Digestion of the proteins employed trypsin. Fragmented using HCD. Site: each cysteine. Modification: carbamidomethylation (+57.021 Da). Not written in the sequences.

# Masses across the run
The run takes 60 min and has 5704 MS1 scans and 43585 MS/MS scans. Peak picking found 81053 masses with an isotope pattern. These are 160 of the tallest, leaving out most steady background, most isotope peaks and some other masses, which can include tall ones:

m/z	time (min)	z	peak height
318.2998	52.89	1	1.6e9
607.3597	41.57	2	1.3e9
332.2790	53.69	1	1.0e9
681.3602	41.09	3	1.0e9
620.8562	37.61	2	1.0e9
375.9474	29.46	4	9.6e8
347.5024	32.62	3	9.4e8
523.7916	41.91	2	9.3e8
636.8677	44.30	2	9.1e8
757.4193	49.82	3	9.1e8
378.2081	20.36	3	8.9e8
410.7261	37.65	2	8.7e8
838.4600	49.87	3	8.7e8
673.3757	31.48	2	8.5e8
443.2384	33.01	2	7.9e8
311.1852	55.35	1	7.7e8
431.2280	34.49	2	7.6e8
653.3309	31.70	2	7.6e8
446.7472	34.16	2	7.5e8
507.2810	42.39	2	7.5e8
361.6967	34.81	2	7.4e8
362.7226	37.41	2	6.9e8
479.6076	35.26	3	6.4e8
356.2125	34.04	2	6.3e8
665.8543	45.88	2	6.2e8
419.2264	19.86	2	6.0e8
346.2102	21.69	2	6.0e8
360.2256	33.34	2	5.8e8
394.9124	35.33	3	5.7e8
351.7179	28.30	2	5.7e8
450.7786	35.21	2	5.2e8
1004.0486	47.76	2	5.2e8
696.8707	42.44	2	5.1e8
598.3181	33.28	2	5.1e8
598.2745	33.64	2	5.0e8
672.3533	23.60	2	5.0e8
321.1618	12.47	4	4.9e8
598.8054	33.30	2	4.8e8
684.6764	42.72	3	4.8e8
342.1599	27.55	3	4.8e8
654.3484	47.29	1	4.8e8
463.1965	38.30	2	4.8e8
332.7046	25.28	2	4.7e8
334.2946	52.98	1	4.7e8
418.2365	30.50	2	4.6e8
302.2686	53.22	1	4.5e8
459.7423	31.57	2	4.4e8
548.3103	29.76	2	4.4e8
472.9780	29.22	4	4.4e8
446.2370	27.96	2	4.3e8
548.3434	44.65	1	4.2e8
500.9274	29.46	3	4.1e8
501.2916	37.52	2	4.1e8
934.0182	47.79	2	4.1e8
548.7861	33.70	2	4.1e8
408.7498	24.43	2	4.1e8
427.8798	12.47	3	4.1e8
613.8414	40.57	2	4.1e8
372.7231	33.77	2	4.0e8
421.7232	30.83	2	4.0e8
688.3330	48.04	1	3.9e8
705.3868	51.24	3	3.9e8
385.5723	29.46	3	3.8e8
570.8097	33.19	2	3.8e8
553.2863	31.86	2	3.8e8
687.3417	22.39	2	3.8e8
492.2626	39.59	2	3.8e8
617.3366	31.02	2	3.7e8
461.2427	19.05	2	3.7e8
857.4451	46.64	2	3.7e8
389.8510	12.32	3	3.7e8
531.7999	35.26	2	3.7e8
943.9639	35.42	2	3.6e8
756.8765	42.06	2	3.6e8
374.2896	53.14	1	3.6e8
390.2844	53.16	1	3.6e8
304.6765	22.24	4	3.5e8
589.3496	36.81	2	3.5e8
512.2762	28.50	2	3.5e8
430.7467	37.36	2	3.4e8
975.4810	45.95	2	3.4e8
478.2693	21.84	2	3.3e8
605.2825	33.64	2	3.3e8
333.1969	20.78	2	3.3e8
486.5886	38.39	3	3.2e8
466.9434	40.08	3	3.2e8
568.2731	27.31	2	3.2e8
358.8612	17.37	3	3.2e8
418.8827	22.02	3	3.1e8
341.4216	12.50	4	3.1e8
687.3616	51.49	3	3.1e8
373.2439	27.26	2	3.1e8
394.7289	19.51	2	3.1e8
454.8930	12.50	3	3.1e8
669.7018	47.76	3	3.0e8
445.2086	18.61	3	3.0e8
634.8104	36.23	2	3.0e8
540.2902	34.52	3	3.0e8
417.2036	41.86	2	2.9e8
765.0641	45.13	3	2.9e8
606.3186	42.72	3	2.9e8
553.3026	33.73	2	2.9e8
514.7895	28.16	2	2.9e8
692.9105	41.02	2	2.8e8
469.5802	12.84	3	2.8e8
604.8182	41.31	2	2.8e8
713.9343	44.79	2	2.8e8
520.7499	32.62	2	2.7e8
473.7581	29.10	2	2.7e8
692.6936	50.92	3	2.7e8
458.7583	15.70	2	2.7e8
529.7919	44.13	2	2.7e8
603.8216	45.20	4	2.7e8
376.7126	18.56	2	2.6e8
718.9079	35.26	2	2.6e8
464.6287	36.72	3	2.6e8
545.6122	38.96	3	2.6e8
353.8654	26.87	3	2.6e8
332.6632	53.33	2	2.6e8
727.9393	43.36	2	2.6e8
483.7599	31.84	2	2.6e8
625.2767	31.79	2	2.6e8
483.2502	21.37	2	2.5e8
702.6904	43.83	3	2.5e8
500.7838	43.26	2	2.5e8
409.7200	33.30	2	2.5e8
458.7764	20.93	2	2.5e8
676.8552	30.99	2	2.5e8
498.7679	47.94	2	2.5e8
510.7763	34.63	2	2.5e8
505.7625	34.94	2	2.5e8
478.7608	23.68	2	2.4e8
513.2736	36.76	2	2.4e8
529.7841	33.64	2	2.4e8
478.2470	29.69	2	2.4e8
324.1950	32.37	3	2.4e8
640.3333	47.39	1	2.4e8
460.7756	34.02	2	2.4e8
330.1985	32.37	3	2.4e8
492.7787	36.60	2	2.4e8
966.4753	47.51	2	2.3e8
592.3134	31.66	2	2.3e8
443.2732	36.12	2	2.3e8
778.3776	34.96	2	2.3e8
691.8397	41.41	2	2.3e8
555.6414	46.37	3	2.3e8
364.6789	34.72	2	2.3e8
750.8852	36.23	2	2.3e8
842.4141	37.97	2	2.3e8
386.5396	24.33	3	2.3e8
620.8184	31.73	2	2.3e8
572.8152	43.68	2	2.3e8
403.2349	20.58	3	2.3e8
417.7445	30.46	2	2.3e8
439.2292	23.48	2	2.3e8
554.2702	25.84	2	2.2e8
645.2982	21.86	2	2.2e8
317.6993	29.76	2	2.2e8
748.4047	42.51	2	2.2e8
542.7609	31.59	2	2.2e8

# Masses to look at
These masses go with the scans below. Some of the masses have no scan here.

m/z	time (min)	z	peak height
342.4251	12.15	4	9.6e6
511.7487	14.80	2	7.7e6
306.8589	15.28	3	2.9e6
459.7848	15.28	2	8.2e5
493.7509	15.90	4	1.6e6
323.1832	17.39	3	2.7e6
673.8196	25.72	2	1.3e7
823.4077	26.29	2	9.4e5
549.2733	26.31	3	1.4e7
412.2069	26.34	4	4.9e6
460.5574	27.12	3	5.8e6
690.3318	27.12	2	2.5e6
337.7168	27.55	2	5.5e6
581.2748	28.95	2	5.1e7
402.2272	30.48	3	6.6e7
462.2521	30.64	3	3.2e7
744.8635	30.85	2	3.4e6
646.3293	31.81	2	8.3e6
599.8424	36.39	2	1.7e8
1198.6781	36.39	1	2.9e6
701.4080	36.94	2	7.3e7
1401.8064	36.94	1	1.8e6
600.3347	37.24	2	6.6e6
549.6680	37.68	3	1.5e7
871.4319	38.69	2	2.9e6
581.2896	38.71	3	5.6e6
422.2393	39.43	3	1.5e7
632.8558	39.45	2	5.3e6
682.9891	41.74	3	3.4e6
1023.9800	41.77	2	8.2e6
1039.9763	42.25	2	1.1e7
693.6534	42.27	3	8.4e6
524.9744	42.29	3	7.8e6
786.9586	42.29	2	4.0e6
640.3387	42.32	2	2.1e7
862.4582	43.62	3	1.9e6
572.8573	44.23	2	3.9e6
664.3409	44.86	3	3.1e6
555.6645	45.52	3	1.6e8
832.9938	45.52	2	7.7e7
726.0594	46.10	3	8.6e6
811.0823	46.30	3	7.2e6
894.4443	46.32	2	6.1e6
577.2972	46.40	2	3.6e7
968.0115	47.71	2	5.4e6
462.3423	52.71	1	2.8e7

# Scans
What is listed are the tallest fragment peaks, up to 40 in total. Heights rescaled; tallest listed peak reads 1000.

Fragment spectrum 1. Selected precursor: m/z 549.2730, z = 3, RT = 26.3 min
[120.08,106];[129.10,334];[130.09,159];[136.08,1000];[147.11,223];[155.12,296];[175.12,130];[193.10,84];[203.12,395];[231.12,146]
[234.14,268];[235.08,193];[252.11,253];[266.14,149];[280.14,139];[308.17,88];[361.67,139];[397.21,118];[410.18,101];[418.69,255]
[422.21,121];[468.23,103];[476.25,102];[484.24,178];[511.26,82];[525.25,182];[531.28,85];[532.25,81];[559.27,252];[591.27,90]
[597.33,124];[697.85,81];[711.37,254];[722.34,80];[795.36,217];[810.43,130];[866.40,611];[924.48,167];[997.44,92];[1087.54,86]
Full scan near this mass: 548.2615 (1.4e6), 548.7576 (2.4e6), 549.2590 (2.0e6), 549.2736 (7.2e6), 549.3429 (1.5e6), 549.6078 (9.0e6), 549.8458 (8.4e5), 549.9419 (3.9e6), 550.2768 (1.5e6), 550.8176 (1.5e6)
What each peak is:
  129.10 y1-H2O
  130.09 y1-NH3
  136.08 Imm-Y
  147.11 y1
  234.14 y2
  235.08 b2-NH3
  252.11 b2
  280.14 b5++
  308.17 internal HGL
  361.67 b6++
  397.21 y3
  410.18 b7-NH3++
  418.69 b7++
  422.21 b4
  468.23 b8++
  484.24 y4
  511.26 y13+++
  525.25 b9++
  531.28 a5
  559.27 b5
  597.33 y5
  697.85 y12++
  711.37 y6
  722.34 b6
  810.43 y7
  924.48 y8
  1087.54 y9
Peptide: NHGLHYNVNLSYSK
Confidence: almost certain

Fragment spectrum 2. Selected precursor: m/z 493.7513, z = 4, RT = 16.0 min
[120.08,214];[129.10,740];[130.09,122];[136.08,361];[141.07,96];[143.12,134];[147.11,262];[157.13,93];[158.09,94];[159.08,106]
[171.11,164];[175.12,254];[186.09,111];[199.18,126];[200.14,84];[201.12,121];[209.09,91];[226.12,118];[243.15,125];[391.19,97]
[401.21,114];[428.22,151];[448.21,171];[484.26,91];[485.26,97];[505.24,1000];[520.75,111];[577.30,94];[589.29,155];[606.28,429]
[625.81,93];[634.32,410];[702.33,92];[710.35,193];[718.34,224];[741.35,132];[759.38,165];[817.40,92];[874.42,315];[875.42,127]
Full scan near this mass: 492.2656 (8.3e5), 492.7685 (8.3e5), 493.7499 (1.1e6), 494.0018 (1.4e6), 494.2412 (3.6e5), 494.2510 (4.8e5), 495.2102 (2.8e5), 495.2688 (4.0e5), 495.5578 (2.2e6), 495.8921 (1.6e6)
What each peak is: none made
Peptide: unidentified

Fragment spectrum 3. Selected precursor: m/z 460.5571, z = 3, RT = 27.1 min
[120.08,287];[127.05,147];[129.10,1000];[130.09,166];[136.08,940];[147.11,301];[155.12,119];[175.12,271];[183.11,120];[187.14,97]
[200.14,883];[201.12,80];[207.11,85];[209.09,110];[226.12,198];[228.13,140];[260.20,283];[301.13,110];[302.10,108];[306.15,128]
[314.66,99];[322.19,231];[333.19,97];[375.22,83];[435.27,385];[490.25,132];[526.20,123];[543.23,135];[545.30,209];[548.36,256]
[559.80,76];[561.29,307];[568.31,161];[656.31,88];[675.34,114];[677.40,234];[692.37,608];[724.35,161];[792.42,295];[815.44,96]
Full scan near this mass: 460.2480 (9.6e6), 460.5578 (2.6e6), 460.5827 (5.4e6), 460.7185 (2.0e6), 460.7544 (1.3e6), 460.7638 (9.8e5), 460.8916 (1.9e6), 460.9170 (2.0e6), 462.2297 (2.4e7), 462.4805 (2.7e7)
What each peak is:
  129.10 y1-H2O
  130.09 y1-NH3
  136.08 Imm-Y
  147.11 y1
  260.20 y2
  302.10 internal ADD
  322.19 internal HAI
  375.22 y3
  490.25 y4
  526.20 b5-NH3
  543.23 b5
  561.29 y5
  656.31 b6
  724.35 y6
Peptide: GNYHAIYADDLK
Confidence: almost certain

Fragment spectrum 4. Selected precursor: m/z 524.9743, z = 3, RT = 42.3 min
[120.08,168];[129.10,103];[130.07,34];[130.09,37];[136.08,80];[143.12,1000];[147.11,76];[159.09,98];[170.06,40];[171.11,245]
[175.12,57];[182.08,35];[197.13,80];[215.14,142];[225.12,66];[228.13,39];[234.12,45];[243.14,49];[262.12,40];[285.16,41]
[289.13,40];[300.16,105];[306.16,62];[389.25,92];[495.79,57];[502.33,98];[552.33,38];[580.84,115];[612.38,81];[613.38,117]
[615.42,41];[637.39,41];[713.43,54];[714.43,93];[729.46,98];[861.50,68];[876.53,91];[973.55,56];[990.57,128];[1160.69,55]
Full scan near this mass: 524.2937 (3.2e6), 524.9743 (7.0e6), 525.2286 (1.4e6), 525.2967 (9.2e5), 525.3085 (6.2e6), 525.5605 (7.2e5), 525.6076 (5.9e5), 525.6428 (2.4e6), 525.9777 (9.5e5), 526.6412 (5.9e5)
What each peak is:
  120.08 Imm-F
  129.10 y1-H2O
  130.09 y1-NH3
  143.12 a2
  147.11 y1
  171.11 b2
  228.13 internal LN
  234.12 internal NF-CO
  262.12 internal NF
  285.16 internal GLN
  300.16 b3
  389.25 y3
  495.79 y8++
  502.33 y4
  552.33 y9++
  580.84 y10++
  615.42 y5
  637.39 y11++
  729.46 y6
  876.53 y7
  973.55 y8-NH3
  990.57 y8
Peptide: GIELGLNFNIINKK
Confidence: almost certain

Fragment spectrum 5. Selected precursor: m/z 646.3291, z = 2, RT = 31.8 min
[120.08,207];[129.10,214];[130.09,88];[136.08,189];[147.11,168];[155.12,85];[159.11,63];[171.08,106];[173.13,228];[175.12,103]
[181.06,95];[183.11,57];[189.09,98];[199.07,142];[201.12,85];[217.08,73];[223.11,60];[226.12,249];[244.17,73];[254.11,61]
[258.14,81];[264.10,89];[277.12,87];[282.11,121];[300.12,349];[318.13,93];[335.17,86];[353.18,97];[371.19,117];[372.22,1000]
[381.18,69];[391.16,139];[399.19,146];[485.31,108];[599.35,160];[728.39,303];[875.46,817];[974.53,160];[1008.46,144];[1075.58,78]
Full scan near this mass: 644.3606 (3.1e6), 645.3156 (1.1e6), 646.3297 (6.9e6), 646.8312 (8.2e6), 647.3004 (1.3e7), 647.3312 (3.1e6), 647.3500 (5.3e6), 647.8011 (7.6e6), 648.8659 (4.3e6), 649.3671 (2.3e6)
What each peak is:
  120.08 Imm-F
  129.10 y1-H2O
  130.09 y1-NH3
  147.11 y1
  173.13 internal TV-CO
  183.11 internal TV-H2O
  189.09 a2
  199.07 b2-H2O
  201.12 internal TV
  217.08 b2
  226.12 internal PQ
  258.14 y2-NH3
  277.12 internal FE
  300.12 b3-H2O
  318.13 b3
  372.22 y3
  391.16 internal FEN
  399.19 b4-H2O
  485.31 y4
  599.35 y5
  728.39 y6
  875.46 y7
  974.53 y8
  1075.58 y9
Peptide: ESTVFENLPQK
Confidence: almost certain

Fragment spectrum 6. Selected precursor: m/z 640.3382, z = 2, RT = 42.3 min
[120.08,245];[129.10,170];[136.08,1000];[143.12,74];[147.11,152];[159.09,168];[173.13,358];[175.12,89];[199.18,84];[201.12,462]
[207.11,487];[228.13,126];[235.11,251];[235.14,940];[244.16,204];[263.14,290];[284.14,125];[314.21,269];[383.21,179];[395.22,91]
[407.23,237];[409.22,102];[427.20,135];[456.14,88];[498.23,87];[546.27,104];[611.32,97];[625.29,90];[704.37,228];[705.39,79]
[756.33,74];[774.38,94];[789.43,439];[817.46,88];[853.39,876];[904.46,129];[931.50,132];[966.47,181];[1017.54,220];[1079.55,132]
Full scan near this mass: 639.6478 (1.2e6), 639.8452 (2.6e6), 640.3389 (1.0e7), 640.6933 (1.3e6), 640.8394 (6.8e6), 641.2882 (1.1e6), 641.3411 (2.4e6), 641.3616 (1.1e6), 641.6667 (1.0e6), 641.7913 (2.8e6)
What each peak is:
  129.10 y1-H2O
  136.08 Imm-Y
  147.11 y1
  159.09 Imm-W
  235.14 a2
  244.16 y2
  263.14 b2
  284.14 internal PW
  383.21 internal PWV
  395.22 y6++
  407.23 y3
  498.23 internal DPWV
  546.27 internal PWVY
  774.38 b6
  789.43 y6
  904.46 y7
  1017.54 y8
Peptide: YVIDPWVYPK
Confidence: almost certain

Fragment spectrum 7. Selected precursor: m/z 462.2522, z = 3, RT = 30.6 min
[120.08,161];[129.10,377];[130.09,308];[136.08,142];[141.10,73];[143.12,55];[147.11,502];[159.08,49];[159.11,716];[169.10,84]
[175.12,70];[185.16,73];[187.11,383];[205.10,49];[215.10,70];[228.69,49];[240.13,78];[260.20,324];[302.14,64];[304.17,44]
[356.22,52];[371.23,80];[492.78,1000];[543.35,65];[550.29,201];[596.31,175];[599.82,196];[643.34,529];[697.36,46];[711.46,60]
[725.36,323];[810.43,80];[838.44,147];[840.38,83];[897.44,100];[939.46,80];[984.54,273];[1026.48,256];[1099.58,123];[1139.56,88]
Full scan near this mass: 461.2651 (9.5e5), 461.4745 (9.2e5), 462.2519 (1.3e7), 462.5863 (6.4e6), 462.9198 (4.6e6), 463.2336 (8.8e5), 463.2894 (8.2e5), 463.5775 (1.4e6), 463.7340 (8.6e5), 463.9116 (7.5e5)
What each peak is:
  129.10 y1-H2O
  130.09 y1-NH3
  147.11 y1
  159.11 a2
  169.10 b2-H2O
  187.11 b2
  215.10 internal VD
  371.23 y3-H2O
  492.78 y8++
  550.29 y9++
  596.31 internal PNRLD
  599.82 y10++
  643.34 y11++
  984.54 y8
  1099.58 y9
  1139.56 b10
Peptide: VSVDPNRLDE(me)VK
Confidence: about even
Runners-up: VSVDPNRLD(me)EVK (less likely)
The peaks do not settle the modification site.

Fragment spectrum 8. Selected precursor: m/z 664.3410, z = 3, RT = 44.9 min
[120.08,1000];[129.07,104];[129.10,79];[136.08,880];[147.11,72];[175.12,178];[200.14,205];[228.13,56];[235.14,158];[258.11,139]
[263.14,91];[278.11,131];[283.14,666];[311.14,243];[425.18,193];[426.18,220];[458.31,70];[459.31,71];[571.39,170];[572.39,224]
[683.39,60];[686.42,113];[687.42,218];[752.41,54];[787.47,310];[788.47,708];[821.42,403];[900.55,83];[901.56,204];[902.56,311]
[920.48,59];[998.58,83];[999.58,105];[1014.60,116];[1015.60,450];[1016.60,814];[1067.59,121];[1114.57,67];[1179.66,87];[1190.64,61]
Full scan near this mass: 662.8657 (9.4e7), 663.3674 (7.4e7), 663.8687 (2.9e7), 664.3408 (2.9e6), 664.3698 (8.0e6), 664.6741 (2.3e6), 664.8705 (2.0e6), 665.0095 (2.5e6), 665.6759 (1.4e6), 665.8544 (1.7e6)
What each peak is:
  120.08 Imm-F
  129.07 b2
  129.10 y1-H2O
  136.08 Imm-Y
  147.11 y1
  258.11 b3
  752.41 y13++
  821.42 y7
  920.48 y8
  1114.57 y10
Peptide: AGEMVYIIGHVPPGFFEK
Confidence: highly likely

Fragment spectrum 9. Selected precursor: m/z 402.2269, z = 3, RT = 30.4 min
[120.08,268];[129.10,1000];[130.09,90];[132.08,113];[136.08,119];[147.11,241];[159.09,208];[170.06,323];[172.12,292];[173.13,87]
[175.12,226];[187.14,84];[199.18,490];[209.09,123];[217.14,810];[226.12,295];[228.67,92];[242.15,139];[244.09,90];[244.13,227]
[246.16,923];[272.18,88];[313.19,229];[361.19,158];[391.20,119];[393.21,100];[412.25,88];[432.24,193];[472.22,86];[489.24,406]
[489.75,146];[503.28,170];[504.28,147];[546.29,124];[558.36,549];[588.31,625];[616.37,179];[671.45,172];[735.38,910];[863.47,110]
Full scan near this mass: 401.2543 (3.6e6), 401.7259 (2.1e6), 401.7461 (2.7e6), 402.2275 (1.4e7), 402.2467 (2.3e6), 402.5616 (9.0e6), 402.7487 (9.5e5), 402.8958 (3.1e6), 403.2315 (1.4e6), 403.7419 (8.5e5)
What each peak is:
  120.08 Imm-F
  175.12 y1
  199.18 a2
  244.09 internal QD
  244.13 internal DK
  246.16 y2
  361.19 y3
  391.20 internal DKF
  432.24 y7++
  472.22 y4-NH3
  489.24 y4
  489.75 y8++
  504.28 internal LDKF
  546.29 y9++
  588.31 y5
  735.38 y6
  863.47 y7
Peptide: LLDKFVQDAR
Confidence: almost certain

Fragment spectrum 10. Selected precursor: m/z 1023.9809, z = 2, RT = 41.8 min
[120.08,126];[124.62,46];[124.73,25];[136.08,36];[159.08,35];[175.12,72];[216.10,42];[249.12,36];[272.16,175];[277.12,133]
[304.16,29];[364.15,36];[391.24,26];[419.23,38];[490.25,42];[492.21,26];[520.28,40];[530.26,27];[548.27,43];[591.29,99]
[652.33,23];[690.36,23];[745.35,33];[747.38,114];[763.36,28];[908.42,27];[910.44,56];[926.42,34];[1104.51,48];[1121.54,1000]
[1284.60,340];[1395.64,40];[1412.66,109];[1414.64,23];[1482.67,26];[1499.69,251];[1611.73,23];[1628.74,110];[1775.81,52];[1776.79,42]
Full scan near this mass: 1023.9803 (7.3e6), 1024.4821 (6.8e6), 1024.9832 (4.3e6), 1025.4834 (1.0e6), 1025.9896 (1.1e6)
What each peak is:
  120.08 Imm-F
  136.08 Imm-Y
  159.08 b2
  175.12 y1
  216.10 internal SQ
  249.12 internal FE-CO
  272.16 b3
  277.12 internal FE
  304.16 y2
  364.15 internal FES
  391.24 a4
  419.23 b4
  490.25 y3
  492.21 internal FESQ
  520.28 a5
  530.26 b5-H2O
  548.27 b5
  591.29 y4
  690.36 y5
  745.35 b7-H2O
  747.38 y6
  763.36 b7
  908.42 b8-H2O
  910.44 y7
  926.42 b8
  1104.51 y9-NH3
  1121.54 y9
  1284.60 y10
  1395.64 y11-NH3
  1412.66 y11
  1482.67 y12-NH3
  1499.69 y12
  1628.74 y13
  1775.81 y14
Peptide: TGIFESQYPNYGVTWER
Confidence: almost certain

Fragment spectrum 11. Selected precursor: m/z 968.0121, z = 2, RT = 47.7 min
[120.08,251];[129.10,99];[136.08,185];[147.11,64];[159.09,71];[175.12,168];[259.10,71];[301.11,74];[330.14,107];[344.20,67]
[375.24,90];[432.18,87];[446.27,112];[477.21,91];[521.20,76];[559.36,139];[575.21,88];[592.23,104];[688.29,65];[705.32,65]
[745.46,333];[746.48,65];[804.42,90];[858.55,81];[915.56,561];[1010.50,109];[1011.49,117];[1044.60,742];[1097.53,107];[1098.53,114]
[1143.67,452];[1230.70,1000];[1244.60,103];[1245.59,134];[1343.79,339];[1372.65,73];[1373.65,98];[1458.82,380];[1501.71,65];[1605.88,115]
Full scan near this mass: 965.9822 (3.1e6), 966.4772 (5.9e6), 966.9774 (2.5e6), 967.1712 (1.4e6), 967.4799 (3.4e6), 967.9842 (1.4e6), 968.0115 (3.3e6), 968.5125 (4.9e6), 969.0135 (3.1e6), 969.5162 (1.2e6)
What each peak is:
  120.08 Imm-F
  175.12 y1
  259.10 internal SGN
  330.14 b4
  375.24 y3
  446.27 y4
  477.21 b5
  559.36 y5
  575.21 b6-NH3
  592.23 b6
  688.29 b7-NH3
  705.32 b7
  745.46 y7
  858.55 y8
  915.56 y9
  1044.60 y10
  1143.67 y11
  1230.70 y12
  1343.79 y13
  1458.82 y14
  1605.88 y15
Peptide: ASGNFDLSVEGISVLASLR
Confidence: almost certain

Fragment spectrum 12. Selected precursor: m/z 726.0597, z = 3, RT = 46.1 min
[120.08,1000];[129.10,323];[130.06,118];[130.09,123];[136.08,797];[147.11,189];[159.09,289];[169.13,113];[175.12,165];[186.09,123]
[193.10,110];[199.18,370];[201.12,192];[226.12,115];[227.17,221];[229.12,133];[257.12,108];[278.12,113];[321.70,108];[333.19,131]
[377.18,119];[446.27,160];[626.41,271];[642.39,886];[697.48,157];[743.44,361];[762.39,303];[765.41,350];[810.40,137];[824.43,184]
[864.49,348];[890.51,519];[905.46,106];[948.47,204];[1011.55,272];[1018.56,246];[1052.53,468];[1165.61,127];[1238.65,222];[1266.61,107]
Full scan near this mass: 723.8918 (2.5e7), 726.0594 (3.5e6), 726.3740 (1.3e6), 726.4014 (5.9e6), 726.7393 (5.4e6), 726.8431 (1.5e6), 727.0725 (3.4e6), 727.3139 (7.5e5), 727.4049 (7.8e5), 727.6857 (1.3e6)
What each peak is:
  120.08 Imm-F
  129.10 y1-H2O
  130.09 y1-NH3
  136.08 Imm-Y
  147.11 y1
  226.12 b2-NH3
  377.18 internal VNY
  765.41 y6
  824.43 b7
  864.49 y7
  1011.55 y8
  1052.53 b9
  1165.61 b10
Peptide: KNPQLQDLDIFVNYVEIK
Confidence: highly likely

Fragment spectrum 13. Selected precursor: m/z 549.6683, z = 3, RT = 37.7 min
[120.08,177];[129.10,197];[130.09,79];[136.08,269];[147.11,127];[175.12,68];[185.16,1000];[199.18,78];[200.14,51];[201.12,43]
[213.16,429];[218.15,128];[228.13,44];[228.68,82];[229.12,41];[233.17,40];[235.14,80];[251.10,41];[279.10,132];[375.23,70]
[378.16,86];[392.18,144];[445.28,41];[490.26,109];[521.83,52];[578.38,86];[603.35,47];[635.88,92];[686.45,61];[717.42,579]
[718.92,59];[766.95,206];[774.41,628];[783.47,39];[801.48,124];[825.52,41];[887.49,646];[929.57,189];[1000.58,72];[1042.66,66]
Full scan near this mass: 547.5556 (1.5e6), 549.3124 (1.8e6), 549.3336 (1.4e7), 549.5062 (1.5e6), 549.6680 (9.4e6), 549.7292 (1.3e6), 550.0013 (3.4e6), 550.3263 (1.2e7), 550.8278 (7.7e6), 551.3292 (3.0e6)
What each peak is:
  129.10 y1-H2O
  130.09 y1-NH3
  136.08 Imm-Y
  147.11 y1
  185.16 a2
  200.14 y2-H2O
  201.12 y2-NH3
  213.16 b2
  218.15 y2
  228.13 internal LN
  229.12 internal DL
  251.10 internal YD-CO
  279.10 internal YD
  378.16 internal VYD
  392.18 internal YDL
  445.28 y4
  521.83 y9++
  578.38 y10++
  635.88 y11++
  686.45 y6
  717.42 b6
  766.95 y13++
  783.47 y7-H2O
  801.48 y7
  929.57 y8
  1042.66 y9
Peptide: IVYDLLKDKLNIAK at M+1
Confidence: almost certain

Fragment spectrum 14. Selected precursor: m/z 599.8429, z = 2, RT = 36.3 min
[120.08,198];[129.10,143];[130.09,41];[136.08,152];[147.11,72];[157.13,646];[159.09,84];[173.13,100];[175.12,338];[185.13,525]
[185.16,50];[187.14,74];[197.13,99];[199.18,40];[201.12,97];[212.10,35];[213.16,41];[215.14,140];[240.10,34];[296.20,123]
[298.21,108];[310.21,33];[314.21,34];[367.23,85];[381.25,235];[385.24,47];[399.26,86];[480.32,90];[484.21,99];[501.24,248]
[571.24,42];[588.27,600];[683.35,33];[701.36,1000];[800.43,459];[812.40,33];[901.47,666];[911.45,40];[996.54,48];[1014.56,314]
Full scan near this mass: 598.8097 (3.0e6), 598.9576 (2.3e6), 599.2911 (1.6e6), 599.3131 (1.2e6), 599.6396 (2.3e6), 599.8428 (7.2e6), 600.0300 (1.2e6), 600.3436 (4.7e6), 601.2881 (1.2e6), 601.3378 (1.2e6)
What each peak is:
  157.13 a2
  173.13 internal TV-CO
  175.12 y1
  185.13 b2
  185.16 internal VL-CO
  187.14 internal LT-CO
  197.13 internal LT-H2O
  201.12 internal TV
  212.10 internal PN
  213.16 internal VL
  215.14 internal LT
  296.20 internal LTV-H2O
  298.21 b3
  314.21 internal LTV
  381.25 b4-H2O
  399.26 b4
  480.32 b5-H2O
  484.21 y4-NH3
  501.24 y4
  571.24 y5-NH3
  588.27 y5
  683.35 y6-H2O
  701.36 y6
  800.43 y7
  901.47 y8
  996.54 y9-H2O
  1014.56 y9
Peptide: AILTVLSPNDR
Confidence: almost certain

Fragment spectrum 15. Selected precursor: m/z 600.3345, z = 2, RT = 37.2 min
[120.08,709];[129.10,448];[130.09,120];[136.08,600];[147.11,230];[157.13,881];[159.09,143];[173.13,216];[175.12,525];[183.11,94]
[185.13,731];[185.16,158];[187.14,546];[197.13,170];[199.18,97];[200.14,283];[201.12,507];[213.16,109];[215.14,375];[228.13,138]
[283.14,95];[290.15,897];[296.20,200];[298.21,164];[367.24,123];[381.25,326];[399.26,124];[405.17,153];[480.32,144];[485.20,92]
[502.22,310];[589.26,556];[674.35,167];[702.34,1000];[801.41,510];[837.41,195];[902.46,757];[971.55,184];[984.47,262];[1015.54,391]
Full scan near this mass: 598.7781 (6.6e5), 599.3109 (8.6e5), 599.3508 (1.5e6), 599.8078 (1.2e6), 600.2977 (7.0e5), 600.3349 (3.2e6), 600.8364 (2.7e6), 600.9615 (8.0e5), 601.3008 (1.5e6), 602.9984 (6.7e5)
Compared with scan 14, the neutral mass is about 0.98 Da heavier. Recurring here: scan 14's b2, b3, b4 and y1. Moved by the same mass: scan 14's y4 to 502.22, y5 to 589.26, y6 to 702.34, y7 to 801.41, y8 to 902.46.
What each peak is:
  157.13 a2
  173.13 internal TV-CO
  175.12 y1
  183.11 internal TV-H2O
  185.13 b2
  187.14 internal LT-CO
  197.13 internal LT-H2O
  201.12 internal TV
  213.16 internal VL
  215.14 internal LT
  290.15 y2
  298.21 b3
  381.25 b4-H2O
  399.26 b4
  405.17 y3
  480.32 b5-H2O
  485.20 y4-NH3
  502.22 y4
  589.26 y5
  702.34 y6
  801.41 y7
  902.46 y8
  1015.54 y9
Peptide: AILTVLSPN(deam)DR
Confidence: almost certain

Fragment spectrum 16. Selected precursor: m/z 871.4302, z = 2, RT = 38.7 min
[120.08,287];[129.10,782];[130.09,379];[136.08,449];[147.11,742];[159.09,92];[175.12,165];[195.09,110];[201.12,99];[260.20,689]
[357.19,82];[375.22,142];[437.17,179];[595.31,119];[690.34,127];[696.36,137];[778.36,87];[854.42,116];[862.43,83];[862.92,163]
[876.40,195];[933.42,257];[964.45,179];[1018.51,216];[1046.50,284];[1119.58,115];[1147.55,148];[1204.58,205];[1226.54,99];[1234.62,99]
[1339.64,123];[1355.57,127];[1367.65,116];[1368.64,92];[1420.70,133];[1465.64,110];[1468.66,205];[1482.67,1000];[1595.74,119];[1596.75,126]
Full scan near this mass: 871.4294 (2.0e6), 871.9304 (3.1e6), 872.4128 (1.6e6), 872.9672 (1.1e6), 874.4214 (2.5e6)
What each peak is:
  120.08 Imm-F
  129.10 y1-H2O
  130.09 y1-NH3
  136.08 Imm-Y
  147.11 y1
  159.09 Imm-W
  260.20 y2
  357.19 b3
  375.22 y3
  437.17 internal TGYD
  595.31 y5
  690.34 b5
  696.36 y6
  862.43 precursor-H2O++
  862.92 precursor-NH3++
  876.40 b7
  933.42 b8
  1018.51 a9
  1046.50 b9
  1147.55 b10
  1204.58 b11
  1339.64 a12
  1367.65 b12
  1368.64 y12-NH3
  1465.64 b13-NH3
  1482.67 b13
  1595.74 b14
  1596.75 b14 isotope
Peptide: RAEFWGEGITGYDIK
Confidence: almost certain

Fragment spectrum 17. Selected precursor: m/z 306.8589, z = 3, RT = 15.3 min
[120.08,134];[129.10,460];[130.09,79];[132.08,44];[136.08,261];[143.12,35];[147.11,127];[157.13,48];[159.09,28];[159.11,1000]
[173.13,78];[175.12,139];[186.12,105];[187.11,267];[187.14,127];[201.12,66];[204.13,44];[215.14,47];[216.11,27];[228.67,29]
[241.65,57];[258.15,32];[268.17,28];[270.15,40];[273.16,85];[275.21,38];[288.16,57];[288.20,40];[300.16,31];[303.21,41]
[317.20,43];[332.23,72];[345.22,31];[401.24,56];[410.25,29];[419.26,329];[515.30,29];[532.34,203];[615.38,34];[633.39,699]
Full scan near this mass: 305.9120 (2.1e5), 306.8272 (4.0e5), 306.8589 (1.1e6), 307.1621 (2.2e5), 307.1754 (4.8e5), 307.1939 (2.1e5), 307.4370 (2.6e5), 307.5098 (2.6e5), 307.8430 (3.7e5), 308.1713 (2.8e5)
What each peak is:
  129.10 y1-H2O
  130.09 y1-NH3
  147.11 y1
  159.11 a2
  173.13 internal VT-CO
  186.12 internal GK
  187.11 b2
  187.14 internal TL-CO
  201.12 internal VT
  215.14 internal TL
  268.17 b3-H2O
  270.15 internal SVT-H2O
  273.16 internal SGK
  275.21 y2
  288.16 internal SVT
  317.20 y6++
  332.23 y3
  401.24 y8-H2O++
  410.25 y8++
  419.26 y4
  532.34 y5
  615.38 y6-H2O
  633.39 y6
Peptide: VSVTLSGKK
Confidence: almost certain

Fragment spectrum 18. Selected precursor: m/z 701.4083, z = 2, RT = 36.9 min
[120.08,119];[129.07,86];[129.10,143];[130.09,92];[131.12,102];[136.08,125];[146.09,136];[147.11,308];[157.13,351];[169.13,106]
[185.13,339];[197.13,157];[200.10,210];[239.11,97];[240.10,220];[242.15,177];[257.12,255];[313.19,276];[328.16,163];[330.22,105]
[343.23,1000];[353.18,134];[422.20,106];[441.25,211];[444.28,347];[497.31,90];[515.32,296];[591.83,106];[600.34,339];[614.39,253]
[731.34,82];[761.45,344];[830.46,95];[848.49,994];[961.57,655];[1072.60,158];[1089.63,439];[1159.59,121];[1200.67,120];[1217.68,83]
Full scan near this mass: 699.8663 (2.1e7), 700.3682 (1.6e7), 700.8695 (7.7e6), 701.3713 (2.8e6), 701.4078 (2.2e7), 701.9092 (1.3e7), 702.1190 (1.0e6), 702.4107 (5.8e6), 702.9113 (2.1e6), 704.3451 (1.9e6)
What each peak is:
  120.08 Imm-F
  129.10 y1-H2O
  130.09 y1-NH3
  147.11 y1
  157.13 a2
  169.13 internal PV-CO
  185.13 b2
  197.13 internal PV
  200.10 internal AQ
  242.15 internal QL
  257.12 internal QQ
  313.19 b3
  328.16 internal AQQ
  343.23 y3
  441.25 b4
  444.28 y4
  497.31 y5-H2O
  515.32 y5
  600.34 y11-H2O++
  614.39 y6
  761.45 y7
  848.49 y8
  961.57 y9
  1072.60 y10-NH3
  1089.63 y10
  1200.67 y11-NH3
  1217.68 y11
Peptide: LAQQLSFVATPVK
Confidence: almost certain

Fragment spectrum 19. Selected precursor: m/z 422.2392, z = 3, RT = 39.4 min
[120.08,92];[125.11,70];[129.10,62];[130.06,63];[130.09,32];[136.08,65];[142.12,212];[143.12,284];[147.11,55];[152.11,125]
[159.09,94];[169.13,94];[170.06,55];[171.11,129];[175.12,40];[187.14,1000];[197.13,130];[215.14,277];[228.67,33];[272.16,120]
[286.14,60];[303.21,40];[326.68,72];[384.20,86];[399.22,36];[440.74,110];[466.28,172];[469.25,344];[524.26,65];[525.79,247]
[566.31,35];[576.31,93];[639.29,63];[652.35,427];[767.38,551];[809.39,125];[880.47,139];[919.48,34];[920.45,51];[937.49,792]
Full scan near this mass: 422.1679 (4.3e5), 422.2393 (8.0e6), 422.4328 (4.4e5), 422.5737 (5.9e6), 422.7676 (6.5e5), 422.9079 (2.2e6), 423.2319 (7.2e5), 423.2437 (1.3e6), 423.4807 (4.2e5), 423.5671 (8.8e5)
What each peak is:
  129.10 y1-H2O
  130.09 y1-NH3
  136.08 Imm-Y
  143.12 internal LG-CO
  147.11 y1
  159.09 Imm-W
  171.11 internal LG
  187.14 a2
  197.13 b2-H2O
  215.14 b2
  272.16 internal TLG
  286.14 internal GLD
  303.21 y2
  326.68 y4++
  384.20 y5++
  399.22 internal LGLD
  440.74 y6++
  466.28 y3
  469.25 y7++
  525.79 y8++
  576.31 y9++
  652.35 y4
  767.38 y5
  880.47 y6
  919.48 y7-H2O
  920.45 y7-NH3
  937.49 y7
Peptide: LTLGLDWYRK
Confidence: almost certain

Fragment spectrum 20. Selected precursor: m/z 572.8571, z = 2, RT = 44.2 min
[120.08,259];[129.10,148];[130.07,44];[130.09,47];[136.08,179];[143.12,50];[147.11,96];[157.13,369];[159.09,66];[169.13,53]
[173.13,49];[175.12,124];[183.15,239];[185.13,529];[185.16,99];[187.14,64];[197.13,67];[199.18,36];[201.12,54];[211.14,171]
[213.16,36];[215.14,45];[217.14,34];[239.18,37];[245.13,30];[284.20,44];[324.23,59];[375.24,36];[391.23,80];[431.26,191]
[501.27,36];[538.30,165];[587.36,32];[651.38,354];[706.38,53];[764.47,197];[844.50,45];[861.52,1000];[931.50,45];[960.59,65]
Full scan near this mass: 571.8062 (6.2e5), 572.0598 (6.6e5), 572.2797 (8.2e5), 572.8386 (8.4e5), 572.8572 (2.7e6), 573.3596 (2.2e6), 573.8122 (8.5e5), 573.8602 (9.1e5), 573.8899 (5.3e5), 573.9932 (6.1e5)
What each peak is:
  136.08 Imm-Y
  157.13 a2
  169.13 internal VP-CO
  173.13 internal TV-CO
  175.12 y1
  183.15 internal PL-CO
  185.13 b2
  197.13 internal VP
  201.12 internal TV
  211.14 internal PL
  213.16 internal LV
  284.20 b3
  324.23 internal PLI
  375.24 y3
  431.26 y7++
  538.30 y4
  651.38 y5
  764.47 y6
  844.50 y7-NH3
  861.52 y7
  960.59 y8
Peptide: ALVPLIYTVR
Confidence: almost certain

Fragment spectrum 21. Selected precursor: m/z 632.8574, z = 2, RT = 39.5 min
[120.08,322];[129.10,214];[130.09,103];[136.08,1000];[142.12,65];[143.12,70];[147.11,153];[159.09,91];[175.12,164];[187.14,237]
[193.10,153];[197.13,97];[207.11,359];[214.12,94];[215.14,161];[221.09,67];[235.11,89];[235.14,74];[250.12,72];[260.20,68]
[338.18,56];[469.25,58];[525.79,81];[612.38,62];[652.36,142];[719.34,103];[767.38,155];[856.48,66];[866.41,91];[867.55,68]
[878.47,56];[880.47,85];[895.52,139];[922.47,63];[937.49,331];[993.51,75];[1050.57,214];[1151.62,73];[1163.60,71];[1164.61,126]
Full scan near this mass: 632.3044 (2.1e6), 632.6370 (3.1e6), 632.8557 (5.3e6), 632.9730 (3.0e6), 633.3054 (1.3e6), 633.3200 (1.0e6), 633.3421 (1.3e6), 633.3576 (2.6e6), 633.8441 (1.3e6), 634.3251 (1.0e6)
Same neutral mass as scan 19, in a different charge state and at about the same time. The peaks in common include scan 19's b2, y1, y4, y5, y6, y7, y7++ and y8++.
What each peak is:
  129.10 y1-H2O
  130.09 y1-NH3
  136.08 Imm-Y
  147.11 y1
  159.09 Imm-W
  187.14 a2
  197.13 b2-H2O
  215.14 b2
  469.25 y7++
  525.79 y8++
  652.36 y4
  767.38 y5
  880.47 y6
  937.49 y7
  1050.57 y8
  1151.62 y9
Peptide: LTLGLDWYRK
Confidence: almost certain

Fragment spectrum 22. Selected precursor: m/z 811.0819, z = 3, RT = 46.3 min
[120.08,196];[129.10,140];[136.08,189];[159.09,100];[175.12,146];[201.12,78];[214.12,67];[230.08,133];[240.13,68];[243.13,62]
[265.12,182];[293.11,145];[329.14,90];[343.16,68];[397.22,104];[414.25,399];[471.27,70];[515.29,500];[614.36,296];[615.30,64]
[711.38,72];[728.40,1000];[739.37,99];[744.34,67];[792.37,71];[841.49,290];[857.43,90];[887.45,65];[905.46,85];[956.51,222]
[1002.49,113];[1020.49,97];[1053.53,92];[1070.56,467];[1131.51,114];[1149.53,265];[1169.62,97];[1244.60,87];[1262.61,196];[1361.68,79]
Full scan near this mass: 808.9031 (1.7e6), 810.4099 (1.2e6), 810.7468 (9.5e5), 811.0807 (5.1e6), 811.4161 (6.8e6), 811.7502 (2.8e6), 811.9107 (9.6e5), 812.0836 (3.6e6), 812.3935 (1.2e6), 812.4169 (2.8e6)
What each peak is:
  136.08 Imm-Y
  175.12 y1
  201.12 internal VT
  214.12 internal VN
  230.08 internal ND
  240.13 internal PAA
  243.13 internal IE
  265.12 a2
  293.11 b2
  329.14 internal VND
  343.16 internal NDI
  397.22 y4-NH3
  414.25 y4
  515.29 y5
  614.36 y6
  711.38 y7-NH3
  728.40 y7
  792.37 b6
  841.49 y8
  887.45 b7-H2O
  905.46 b7
  956.51 y9
  1020.49 b8
  1053.53 y10-NH3
  1070.56 y10
  1131.51 b9-H2O
  1149.53 b9
  1169.62 y11
  1244.60 b10-H2O
  1262.61 b10
  1361.68 b11
Peptide: EYIEKELDELVNDINVTPAAR
Confidence: almost certain

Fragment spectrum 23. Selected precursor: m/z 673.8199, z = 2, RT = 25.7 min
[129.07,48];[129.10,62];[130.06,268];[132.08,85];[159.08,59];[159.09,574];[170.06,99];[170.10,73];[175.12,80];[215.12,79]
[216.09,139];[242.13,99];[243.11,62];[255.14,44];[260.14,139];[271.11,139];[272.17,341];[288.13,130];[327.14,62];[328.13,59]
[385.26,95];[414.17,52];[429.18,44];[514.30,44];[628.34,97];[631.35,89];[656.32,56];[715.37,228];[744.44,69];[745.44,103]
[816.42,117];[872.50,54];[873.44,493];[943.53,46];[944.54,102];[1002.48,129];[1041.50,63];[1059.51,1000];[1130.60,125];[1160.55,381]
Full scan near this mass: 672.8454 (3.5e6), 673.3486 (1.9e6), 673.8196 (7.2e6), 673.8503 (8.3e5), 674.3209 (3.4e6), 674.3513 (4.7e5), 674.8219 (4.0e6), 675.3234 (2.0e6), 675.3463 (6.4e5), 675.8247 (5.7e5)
What each peak is:
  159.08 internal TG
  159.09 Imm-W
  175.12 y1
  255.14 y2-NH3
  260.14 a2
  272.17 y2
  288.13 b2
  327.14 b3-H2O
  385.26 y3
  514.30 y4
  628.34 y5
  715.37 y6
  816.42 y7
  873.44 y8
  1002.48 y9
  1041.50 y10-H2O
  1059.51 y10
  1160.55 y11
Peptide: WTGEGTSNEIPR
Confidence: almost certain

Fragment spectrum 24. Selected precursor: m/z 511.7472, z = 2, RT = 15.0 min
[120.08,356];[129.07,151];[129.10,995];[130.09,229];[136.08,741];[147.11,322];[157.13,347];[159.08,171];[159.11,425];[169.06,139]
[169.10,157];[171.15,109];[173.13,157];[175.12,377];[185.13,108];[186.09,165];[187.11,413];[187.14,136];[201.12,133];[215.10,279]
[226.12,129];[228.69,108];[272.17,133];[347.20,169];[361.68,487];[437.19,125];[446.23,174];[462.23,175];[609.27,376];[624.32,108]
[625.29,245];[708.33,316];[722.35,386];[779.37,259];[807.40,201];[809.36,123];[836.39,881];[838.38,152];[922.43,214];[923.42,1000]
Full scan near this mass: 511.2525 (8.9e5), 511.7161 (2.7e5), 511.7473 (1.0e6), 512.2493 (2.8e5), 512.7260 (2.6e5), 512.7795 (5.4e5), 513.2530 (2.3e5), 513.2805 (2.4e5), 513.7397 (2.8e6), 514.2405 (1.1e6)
What each peak is:
  136.08 Imm-Y
  159.11 a2
  169.10 b2-H2O
  175.12 y1
  187.11 b2
  226.12 b3-H2O
  347.20 y3
  361.68 y6++
  462.23 y4
  625.29 y5
  722.35 y6
  779.37 y7
  836.39 y8
  923.42 y9
Peptide: VSGGPYDATR
Confidence: almost certain

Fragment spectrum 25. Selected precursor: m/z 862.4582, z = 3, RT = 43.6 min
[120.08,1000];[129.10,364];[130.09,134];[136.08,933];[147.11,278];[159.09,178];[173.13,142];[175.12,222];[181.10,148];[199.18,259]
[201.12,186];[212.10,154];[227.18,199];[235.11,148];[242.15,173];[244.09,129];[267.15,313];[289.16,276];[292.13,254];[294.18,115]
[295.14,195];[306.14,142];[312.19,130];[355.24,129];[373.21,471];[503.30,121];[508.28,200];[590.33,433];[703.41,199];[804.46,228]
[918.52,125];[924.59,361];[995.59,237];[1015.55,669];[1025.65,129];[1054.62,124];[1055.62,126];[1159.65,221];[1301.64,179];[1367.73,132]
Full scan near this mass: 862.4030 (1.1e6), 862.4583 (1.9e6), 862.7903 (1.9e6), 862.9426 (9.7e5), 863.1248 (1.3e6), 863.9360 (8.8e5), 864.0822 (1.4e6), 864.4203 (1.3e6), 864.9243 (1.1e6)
What each peak is:
  136.08 Imm-Y
  175.12 y1
  199.18 a2
  227.18 b2
  289.16 y3
  294.18 internal PTI-H2O
  312.19 internal PTI
  355.24 b3
  503.30 y5
  508.28 y10++
  590.33 y6
  703.41 y7
  804.46 y8
  1015.55 y10
  1301.64 y13
Peptide: LLQPTILYVDQN(deam)GNPNTLSTIGGR
Confidence: more likely than not
Runners-up: LLQPTILYVDQNGN(deam)PNTLSTIGGR (less likely)
The peaks do not settle the modification site.

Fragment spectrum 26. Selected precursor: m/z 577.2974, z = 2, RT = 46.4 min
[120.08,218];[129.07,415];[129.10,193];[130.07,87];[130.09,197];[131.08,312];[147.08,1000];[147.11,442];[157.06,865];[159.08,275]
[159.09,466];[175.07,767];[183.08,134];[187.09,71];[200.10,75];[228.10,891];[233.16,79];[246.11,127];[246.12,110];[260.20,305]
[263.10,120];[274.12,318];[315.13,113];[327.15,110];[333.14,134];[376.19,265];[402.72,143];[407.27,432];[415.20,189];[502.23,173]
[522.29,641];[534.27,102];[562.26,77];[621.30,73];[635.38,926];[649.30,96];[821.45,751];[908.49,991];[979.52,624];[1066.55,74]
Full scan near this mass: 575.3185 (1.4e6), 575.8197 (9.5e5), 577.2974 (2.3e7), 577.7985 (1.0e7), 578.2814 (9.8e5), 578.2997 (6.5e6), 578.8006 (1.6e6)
What each peak is:
  120.08 Imm-F
  129.10 y1-H2O
  130.09 y1-NH3
  131.08 internal SA-CO
  147.08 a2
  147.11 y1
  157.06 b2-H2O
  159.08 internal SA
  159.09 Imm-W
  175.07 b2
  228.10 b3-H2O
  246.11 b3
  246.12 internal SW-CO
  260.20 y2
  263.10 internal DF
  274.12 internal SW
  315.13 b4-H2O
  333.14 b4
  376.19 internal LDF
  402.72 y6-NH3++
  407.27 y3
  415.20 internal WLD
  502.23 internal SWLD
  522.29 y4
  562.26 internal WLDF
  635.38 y5
  821.45 y6
  908.49 y7
  979.52 y8
  1066.55 y9
Peptide: SSASWLDFLK
Confidence: almost certain

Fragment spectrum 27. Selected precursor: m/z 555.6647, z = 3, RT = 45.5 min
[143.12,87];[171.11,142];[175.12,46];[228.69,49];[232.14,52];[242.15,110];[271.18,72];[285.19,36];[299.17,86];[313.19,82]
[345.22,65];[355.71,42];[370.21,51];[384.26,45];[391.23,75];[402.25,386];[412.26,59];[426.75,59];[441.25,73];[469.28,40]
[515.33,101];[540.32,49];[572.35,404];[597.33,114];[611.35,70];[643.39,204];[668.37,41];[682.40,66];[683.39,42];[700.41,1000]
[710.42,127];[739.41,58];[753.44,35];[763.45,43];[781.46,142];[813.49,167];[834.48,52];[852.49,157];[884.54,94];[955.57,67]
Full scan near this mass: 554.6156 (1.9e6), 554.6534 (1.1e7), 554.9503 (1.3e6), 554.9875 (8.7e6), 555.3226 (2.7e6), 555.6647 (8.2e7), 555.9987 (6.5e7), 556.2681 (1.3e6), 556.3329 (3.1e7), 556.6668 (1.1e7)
What each peak is:
  143.12 a2
  171.11 b2
  175.12 y1
  232.14 y2
  242.15 b3
  285.19 a4
  299.17 internal GAAV
  313.19 b4
  345.22 y3
  384.26 a5
  402.25 y4
  412.26 b5
  469.28 b6
  515.33 y5
  540.32 b7
  572.35 y6
  597.33 b8
  643.39 y7
  683.39 y8-NH3
  700.41 y8
  710.42 b9
  763.45 b10-H2O
  781.46 b10
  813.49 y9
  834.48 b11-H2O
  852.49 b11
  884.54 y10
  955.57 y11
Peptide: LGAAVGAGLAAIGAGIGIGR
Confidence: almost certain

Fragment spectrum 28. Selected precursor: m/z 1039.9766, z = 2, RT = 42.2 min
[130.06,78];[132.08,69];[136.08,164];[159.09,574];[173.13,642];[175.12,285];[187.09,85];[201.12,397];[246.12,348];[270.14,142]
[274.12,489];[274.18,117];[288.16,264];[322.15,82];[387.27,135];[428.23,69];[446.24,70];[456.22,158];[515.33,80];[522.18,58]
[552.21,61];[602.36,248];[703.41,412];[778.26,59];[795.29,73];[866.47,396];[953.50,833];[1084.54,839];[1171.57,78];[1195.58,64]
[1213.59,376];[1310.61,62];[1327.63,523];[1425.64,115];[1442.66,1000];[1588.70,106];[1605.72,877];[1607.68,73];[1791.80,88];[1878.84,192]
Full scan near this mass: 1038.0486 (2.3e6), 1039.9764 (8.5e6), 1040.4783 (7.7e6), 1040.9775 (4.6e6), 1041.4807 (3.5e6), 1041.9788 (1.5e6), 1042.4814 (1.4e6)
What each peak is:
  136.08 Imm-Y
  159.09 Imm-W
  173.13 a2
  175.12 y1
  201.12 b2
  246.12 internal SW-CO
  270.14 b3-H2O
  274.12 internal SW
  274.18 y2
  288.16 b3
  387.27 y3
  456.22 b4-H2O
  515.33 y4
  522.18 internal YDNE
  552.21 internal SWYD
  602.36 y5
  703.41 y6
  866.47 y7
  953.50 y8
  1084.54 y9
  1195.58 y10-H2O
  1213.59 y10
  1310.61 y11-NH3
  1327.63 y11
  1425.64 y12-NH3
  1442.66 y12
  1588.70 y13-NH3
  1605.72 y13
  1791.80 y14
  1878.84 y15
Peptide: TVSWYDNEMSYTSQLVR
Confidence: almost certain

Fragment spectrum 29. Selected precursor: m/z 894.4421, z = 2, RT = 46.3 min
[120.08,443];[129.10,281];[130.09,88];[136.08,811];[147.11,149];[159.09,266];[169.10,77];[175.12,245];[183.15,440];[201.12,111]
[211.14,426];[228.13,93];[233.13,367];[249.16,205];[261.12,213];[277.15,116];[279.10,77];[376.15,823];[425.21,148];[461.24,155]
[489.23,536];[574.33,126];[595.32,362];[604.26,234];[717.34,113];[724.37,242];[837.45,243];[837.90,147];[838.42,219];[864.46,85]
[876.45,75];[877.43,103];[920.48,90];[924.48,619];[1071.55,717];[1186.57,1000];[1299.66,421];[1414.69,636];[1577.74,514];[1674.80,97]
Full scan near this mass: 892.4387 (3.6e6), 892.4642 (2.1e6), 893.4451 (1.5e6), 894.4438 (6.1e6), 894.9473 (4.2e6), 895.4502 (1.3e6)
What each peak is:
  120.08 Imm-F
  136.08 Imm-Y
  175.12 y1
  183.15 a2
  201.12 internal SL
  211.14 b2
  233.13 internal PY-CO
  249.16 internal IY-CO
  261.12 internal PY
  277.15 internal IY
  279.10 internal YD
  376.15 internal PYD
  425.21 y3
  461.24 a4
  489.23 b4
  595.32 y5
  604.26 internal PYDID
  717.34 b6
  724.37 y6
  837.45 y7
  837.90 y14++
  924.48 y8
  1071.55 y9
  1186.57 y10
  1299.66 y11
  1414.69 y12
  1577.74 y13
  1674.80 y14
Peptide: LPYDIDFSLEGIYSR
Confidence: almost certain

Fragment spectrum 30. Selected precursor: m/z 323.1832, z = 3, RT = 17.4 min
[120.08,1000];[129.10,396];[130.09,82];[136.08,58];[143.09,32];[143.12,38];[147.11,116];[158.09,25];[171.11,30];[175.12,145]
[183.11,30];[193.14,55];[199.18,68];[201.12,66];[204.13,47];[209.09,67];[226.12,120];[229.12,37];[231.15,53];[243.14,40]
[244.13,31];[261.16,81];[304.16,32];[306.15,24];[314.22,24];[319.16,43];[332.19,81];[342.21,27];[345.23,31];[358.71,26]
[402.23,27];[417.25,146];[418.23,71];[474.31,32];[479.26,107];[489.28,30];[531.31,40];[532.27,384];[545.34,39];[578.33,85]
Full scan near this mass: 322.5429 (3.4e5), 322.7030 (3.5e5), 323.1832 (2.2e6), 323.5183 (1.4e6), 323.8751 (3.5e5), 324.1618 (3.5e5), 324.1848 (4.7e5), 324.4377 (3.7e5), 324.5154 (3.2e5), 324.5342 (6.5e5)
What each peak is:
  120.08 Imm-F
  129.10 y1-H2O
  130.09 y1-NH3
  147.11 y1
  243.14 y2-H2O
  244.13 y2-NH3
  261.16 y2
  332.19 y3
  342.21 internal NKV
  479.26 y4
  489.28 b4
  578.33 y5
Peptide: FNKVFANK
Confidence: almost certain

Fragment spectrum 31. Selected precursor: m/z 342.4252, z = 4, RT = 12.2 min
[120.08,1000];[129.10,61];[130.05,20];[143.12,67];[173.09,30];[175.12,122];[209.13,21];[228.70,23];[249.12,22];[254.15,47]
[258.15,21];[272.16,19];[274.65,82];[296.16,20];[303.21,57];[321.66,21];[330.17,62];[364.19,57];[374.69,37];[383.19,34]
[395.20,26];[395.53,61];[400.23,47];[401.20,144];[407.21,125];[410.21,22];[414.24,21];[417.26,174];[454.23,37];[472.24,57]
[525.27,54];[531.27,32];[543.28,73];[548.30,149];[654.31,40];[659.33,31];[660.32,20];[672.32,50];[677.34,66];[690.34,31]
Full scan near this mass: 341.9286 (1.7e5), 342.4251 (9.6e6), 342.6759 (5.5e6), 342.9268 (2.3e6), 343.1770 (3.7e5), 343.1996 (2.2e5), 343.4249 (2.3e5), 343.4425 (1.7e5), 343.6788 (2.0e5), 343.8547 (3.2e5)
What each peak is:
  120.08 Imm-F
  175.12 y1
  209.13 y3++
  254.15 internal E(me)K-H2O
  258.15 internal KE
  272.16 internal E(me)K
  274.65 y4++
  303.21 y2
  330.17 y5-H2O++
  374.69 y6++
  400.23 y3-NH3
  401.20 y7-H2O++
  407.21 y10+++
  410.21 y7++
  417.26 y3
  472.24 internal E(me)KEA
  531.27 y4-NH3
  548.30 y4
  659.33 y5-H2O
  660.32 y5-NH3
  677.34 y5
  690.34 b6
Peptide: FE(me)KEAAEMNKR
Confidence: about even
Runners-up: FEKE(me)AAEMNKR (about even); FEK(me)EAAEMNKR (less likely)
The peaks do not settle the modification site.

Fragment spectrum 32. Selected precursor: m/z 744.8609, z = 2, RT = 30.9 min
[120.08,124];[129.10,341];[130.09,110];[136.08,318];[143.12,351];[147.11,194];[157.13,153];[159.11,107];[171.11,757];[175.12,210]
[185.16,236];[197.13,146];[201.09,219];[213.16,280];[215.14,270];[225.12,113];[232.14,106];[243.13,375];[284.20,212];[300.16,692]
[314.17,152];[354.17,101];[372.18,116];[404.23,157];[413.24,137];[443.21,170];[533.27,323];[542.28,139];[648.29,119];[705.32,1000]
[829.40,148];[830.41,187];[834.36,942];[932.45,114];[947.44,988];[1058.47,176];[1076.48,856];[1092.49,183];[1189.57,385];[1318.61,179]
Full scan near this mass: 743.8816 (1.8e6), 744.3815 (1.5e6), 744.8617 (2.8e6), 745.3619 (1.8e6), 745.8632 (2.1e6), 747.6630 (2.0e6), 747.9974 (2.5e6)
What each peak is:
  143.12 a2
  171.11 b2
  175.12 y1
  201.09 internal AE
  215.14 internal EL-CO
  225.12 internal EL-H2O
  232.14 y2
  243.13 internal EL
  300.16 b3
  314.17 internal AEL
  354.17 internal ELE-H2O
  372.18 internal ELE
  404.23 y4
  413.24 b4
  443.21 internal AELE
  533.27 y5
  542.28 b5
  648.29 y6
  705.32 y7
  834.36 y8
  947.44 y9
  1058.47 y10-H2O
  1076.48 y10
  1189.57 y11
  1318.61 y12
Peptide: VAELELEGDEATGR
Confidence: almost certain

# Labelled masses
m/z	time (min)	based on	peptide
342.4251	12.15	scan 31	FE(me)KEAAEMNKR (site uncertain)
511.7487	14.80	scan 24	VSGGPYDATR
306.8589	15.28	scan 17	VSVTLSGKK
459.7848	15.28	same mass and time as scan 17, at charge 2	VSVTLSGKK
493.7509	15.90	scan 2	not assigned
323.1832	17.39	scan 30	FNKVFANK
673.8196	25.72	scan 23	WTGEGTSNEIPR
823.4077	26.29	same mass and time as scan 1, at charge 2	NHGLHYNVNLSYSK
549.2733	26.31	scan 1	NHGLHYNVNLSYSK
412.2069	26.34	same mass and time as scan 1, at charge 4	NHGLHYNVNLSYSK
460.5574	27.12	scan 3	GNYHAIYADDLK
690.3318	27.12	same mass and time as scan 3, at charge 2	GNYHAIYADDLK
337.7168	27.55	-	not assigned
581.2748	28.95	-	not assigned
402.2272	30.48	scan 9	LLDKFVQDAR
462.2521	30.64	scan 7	VSVDPNRLDE(me)VK (uncertain)
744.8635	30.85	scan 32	VAELELEGDEATGR
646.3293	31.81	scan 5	ESTVFENLPQK
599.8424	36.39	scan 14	AILTVLSPNDR
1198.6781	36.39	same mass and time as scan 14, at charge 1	AILTVLSPNDR
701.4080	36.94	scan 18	LAQQLSFVATPVK
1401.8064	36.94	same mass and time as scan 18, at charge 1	LAQQLSFVATPVK
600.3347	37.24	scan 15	AILTVLSPN(deam)DR
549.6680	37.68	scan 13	IVYDLLKDKLNIAK at M+1
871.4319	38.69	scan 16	RAEFWGEGITGYDIK
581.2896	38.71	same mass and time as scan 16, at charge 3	RAEFWGEGITGYDIK
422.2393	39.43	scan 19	LTLGLDWYRK
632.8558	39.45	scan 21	LTLGLDWYRK
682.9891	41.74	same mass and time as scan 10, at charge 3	TGIFESQYPNYGVTWER
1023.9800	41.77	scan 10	TGIFESQYPNYGVTWER
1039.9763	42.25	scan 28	TVSWYDNEMSYTSQLVR
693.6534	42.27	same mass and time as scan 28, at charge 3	TVSWYDNEMSYTSQLVR
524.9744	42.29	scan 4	GIELGLNFNIINKK
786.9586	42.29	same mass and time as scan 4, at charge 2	GIELGLNFNIINKK
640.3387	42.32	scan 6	YVIDPWVYPK
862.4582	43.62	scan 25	LLQPTILYVDQN(deam)GNPNTLSTIGGR (site uncertain)
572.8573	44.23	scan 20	ALVPLIYTVR
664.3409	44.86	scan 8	AGEMVYIIGHVPPGFFEK
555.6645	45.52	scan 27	LGAAVGAGLAAIGAGIGIGR
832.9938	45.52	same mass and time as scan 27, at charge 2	LGAAVGAGLAAIGAGIGIGR
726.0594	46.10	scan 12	KNPQLQDLDIFVNYVEIK
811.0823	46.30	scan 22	EYIEKELDELVNDINVTPAAR
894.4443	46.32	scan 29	LPYDIDFSLEGIYSR
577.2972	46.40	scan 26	SSASWLDFLK
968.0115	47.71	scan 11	ASGNFDLSVEGISVLASLR
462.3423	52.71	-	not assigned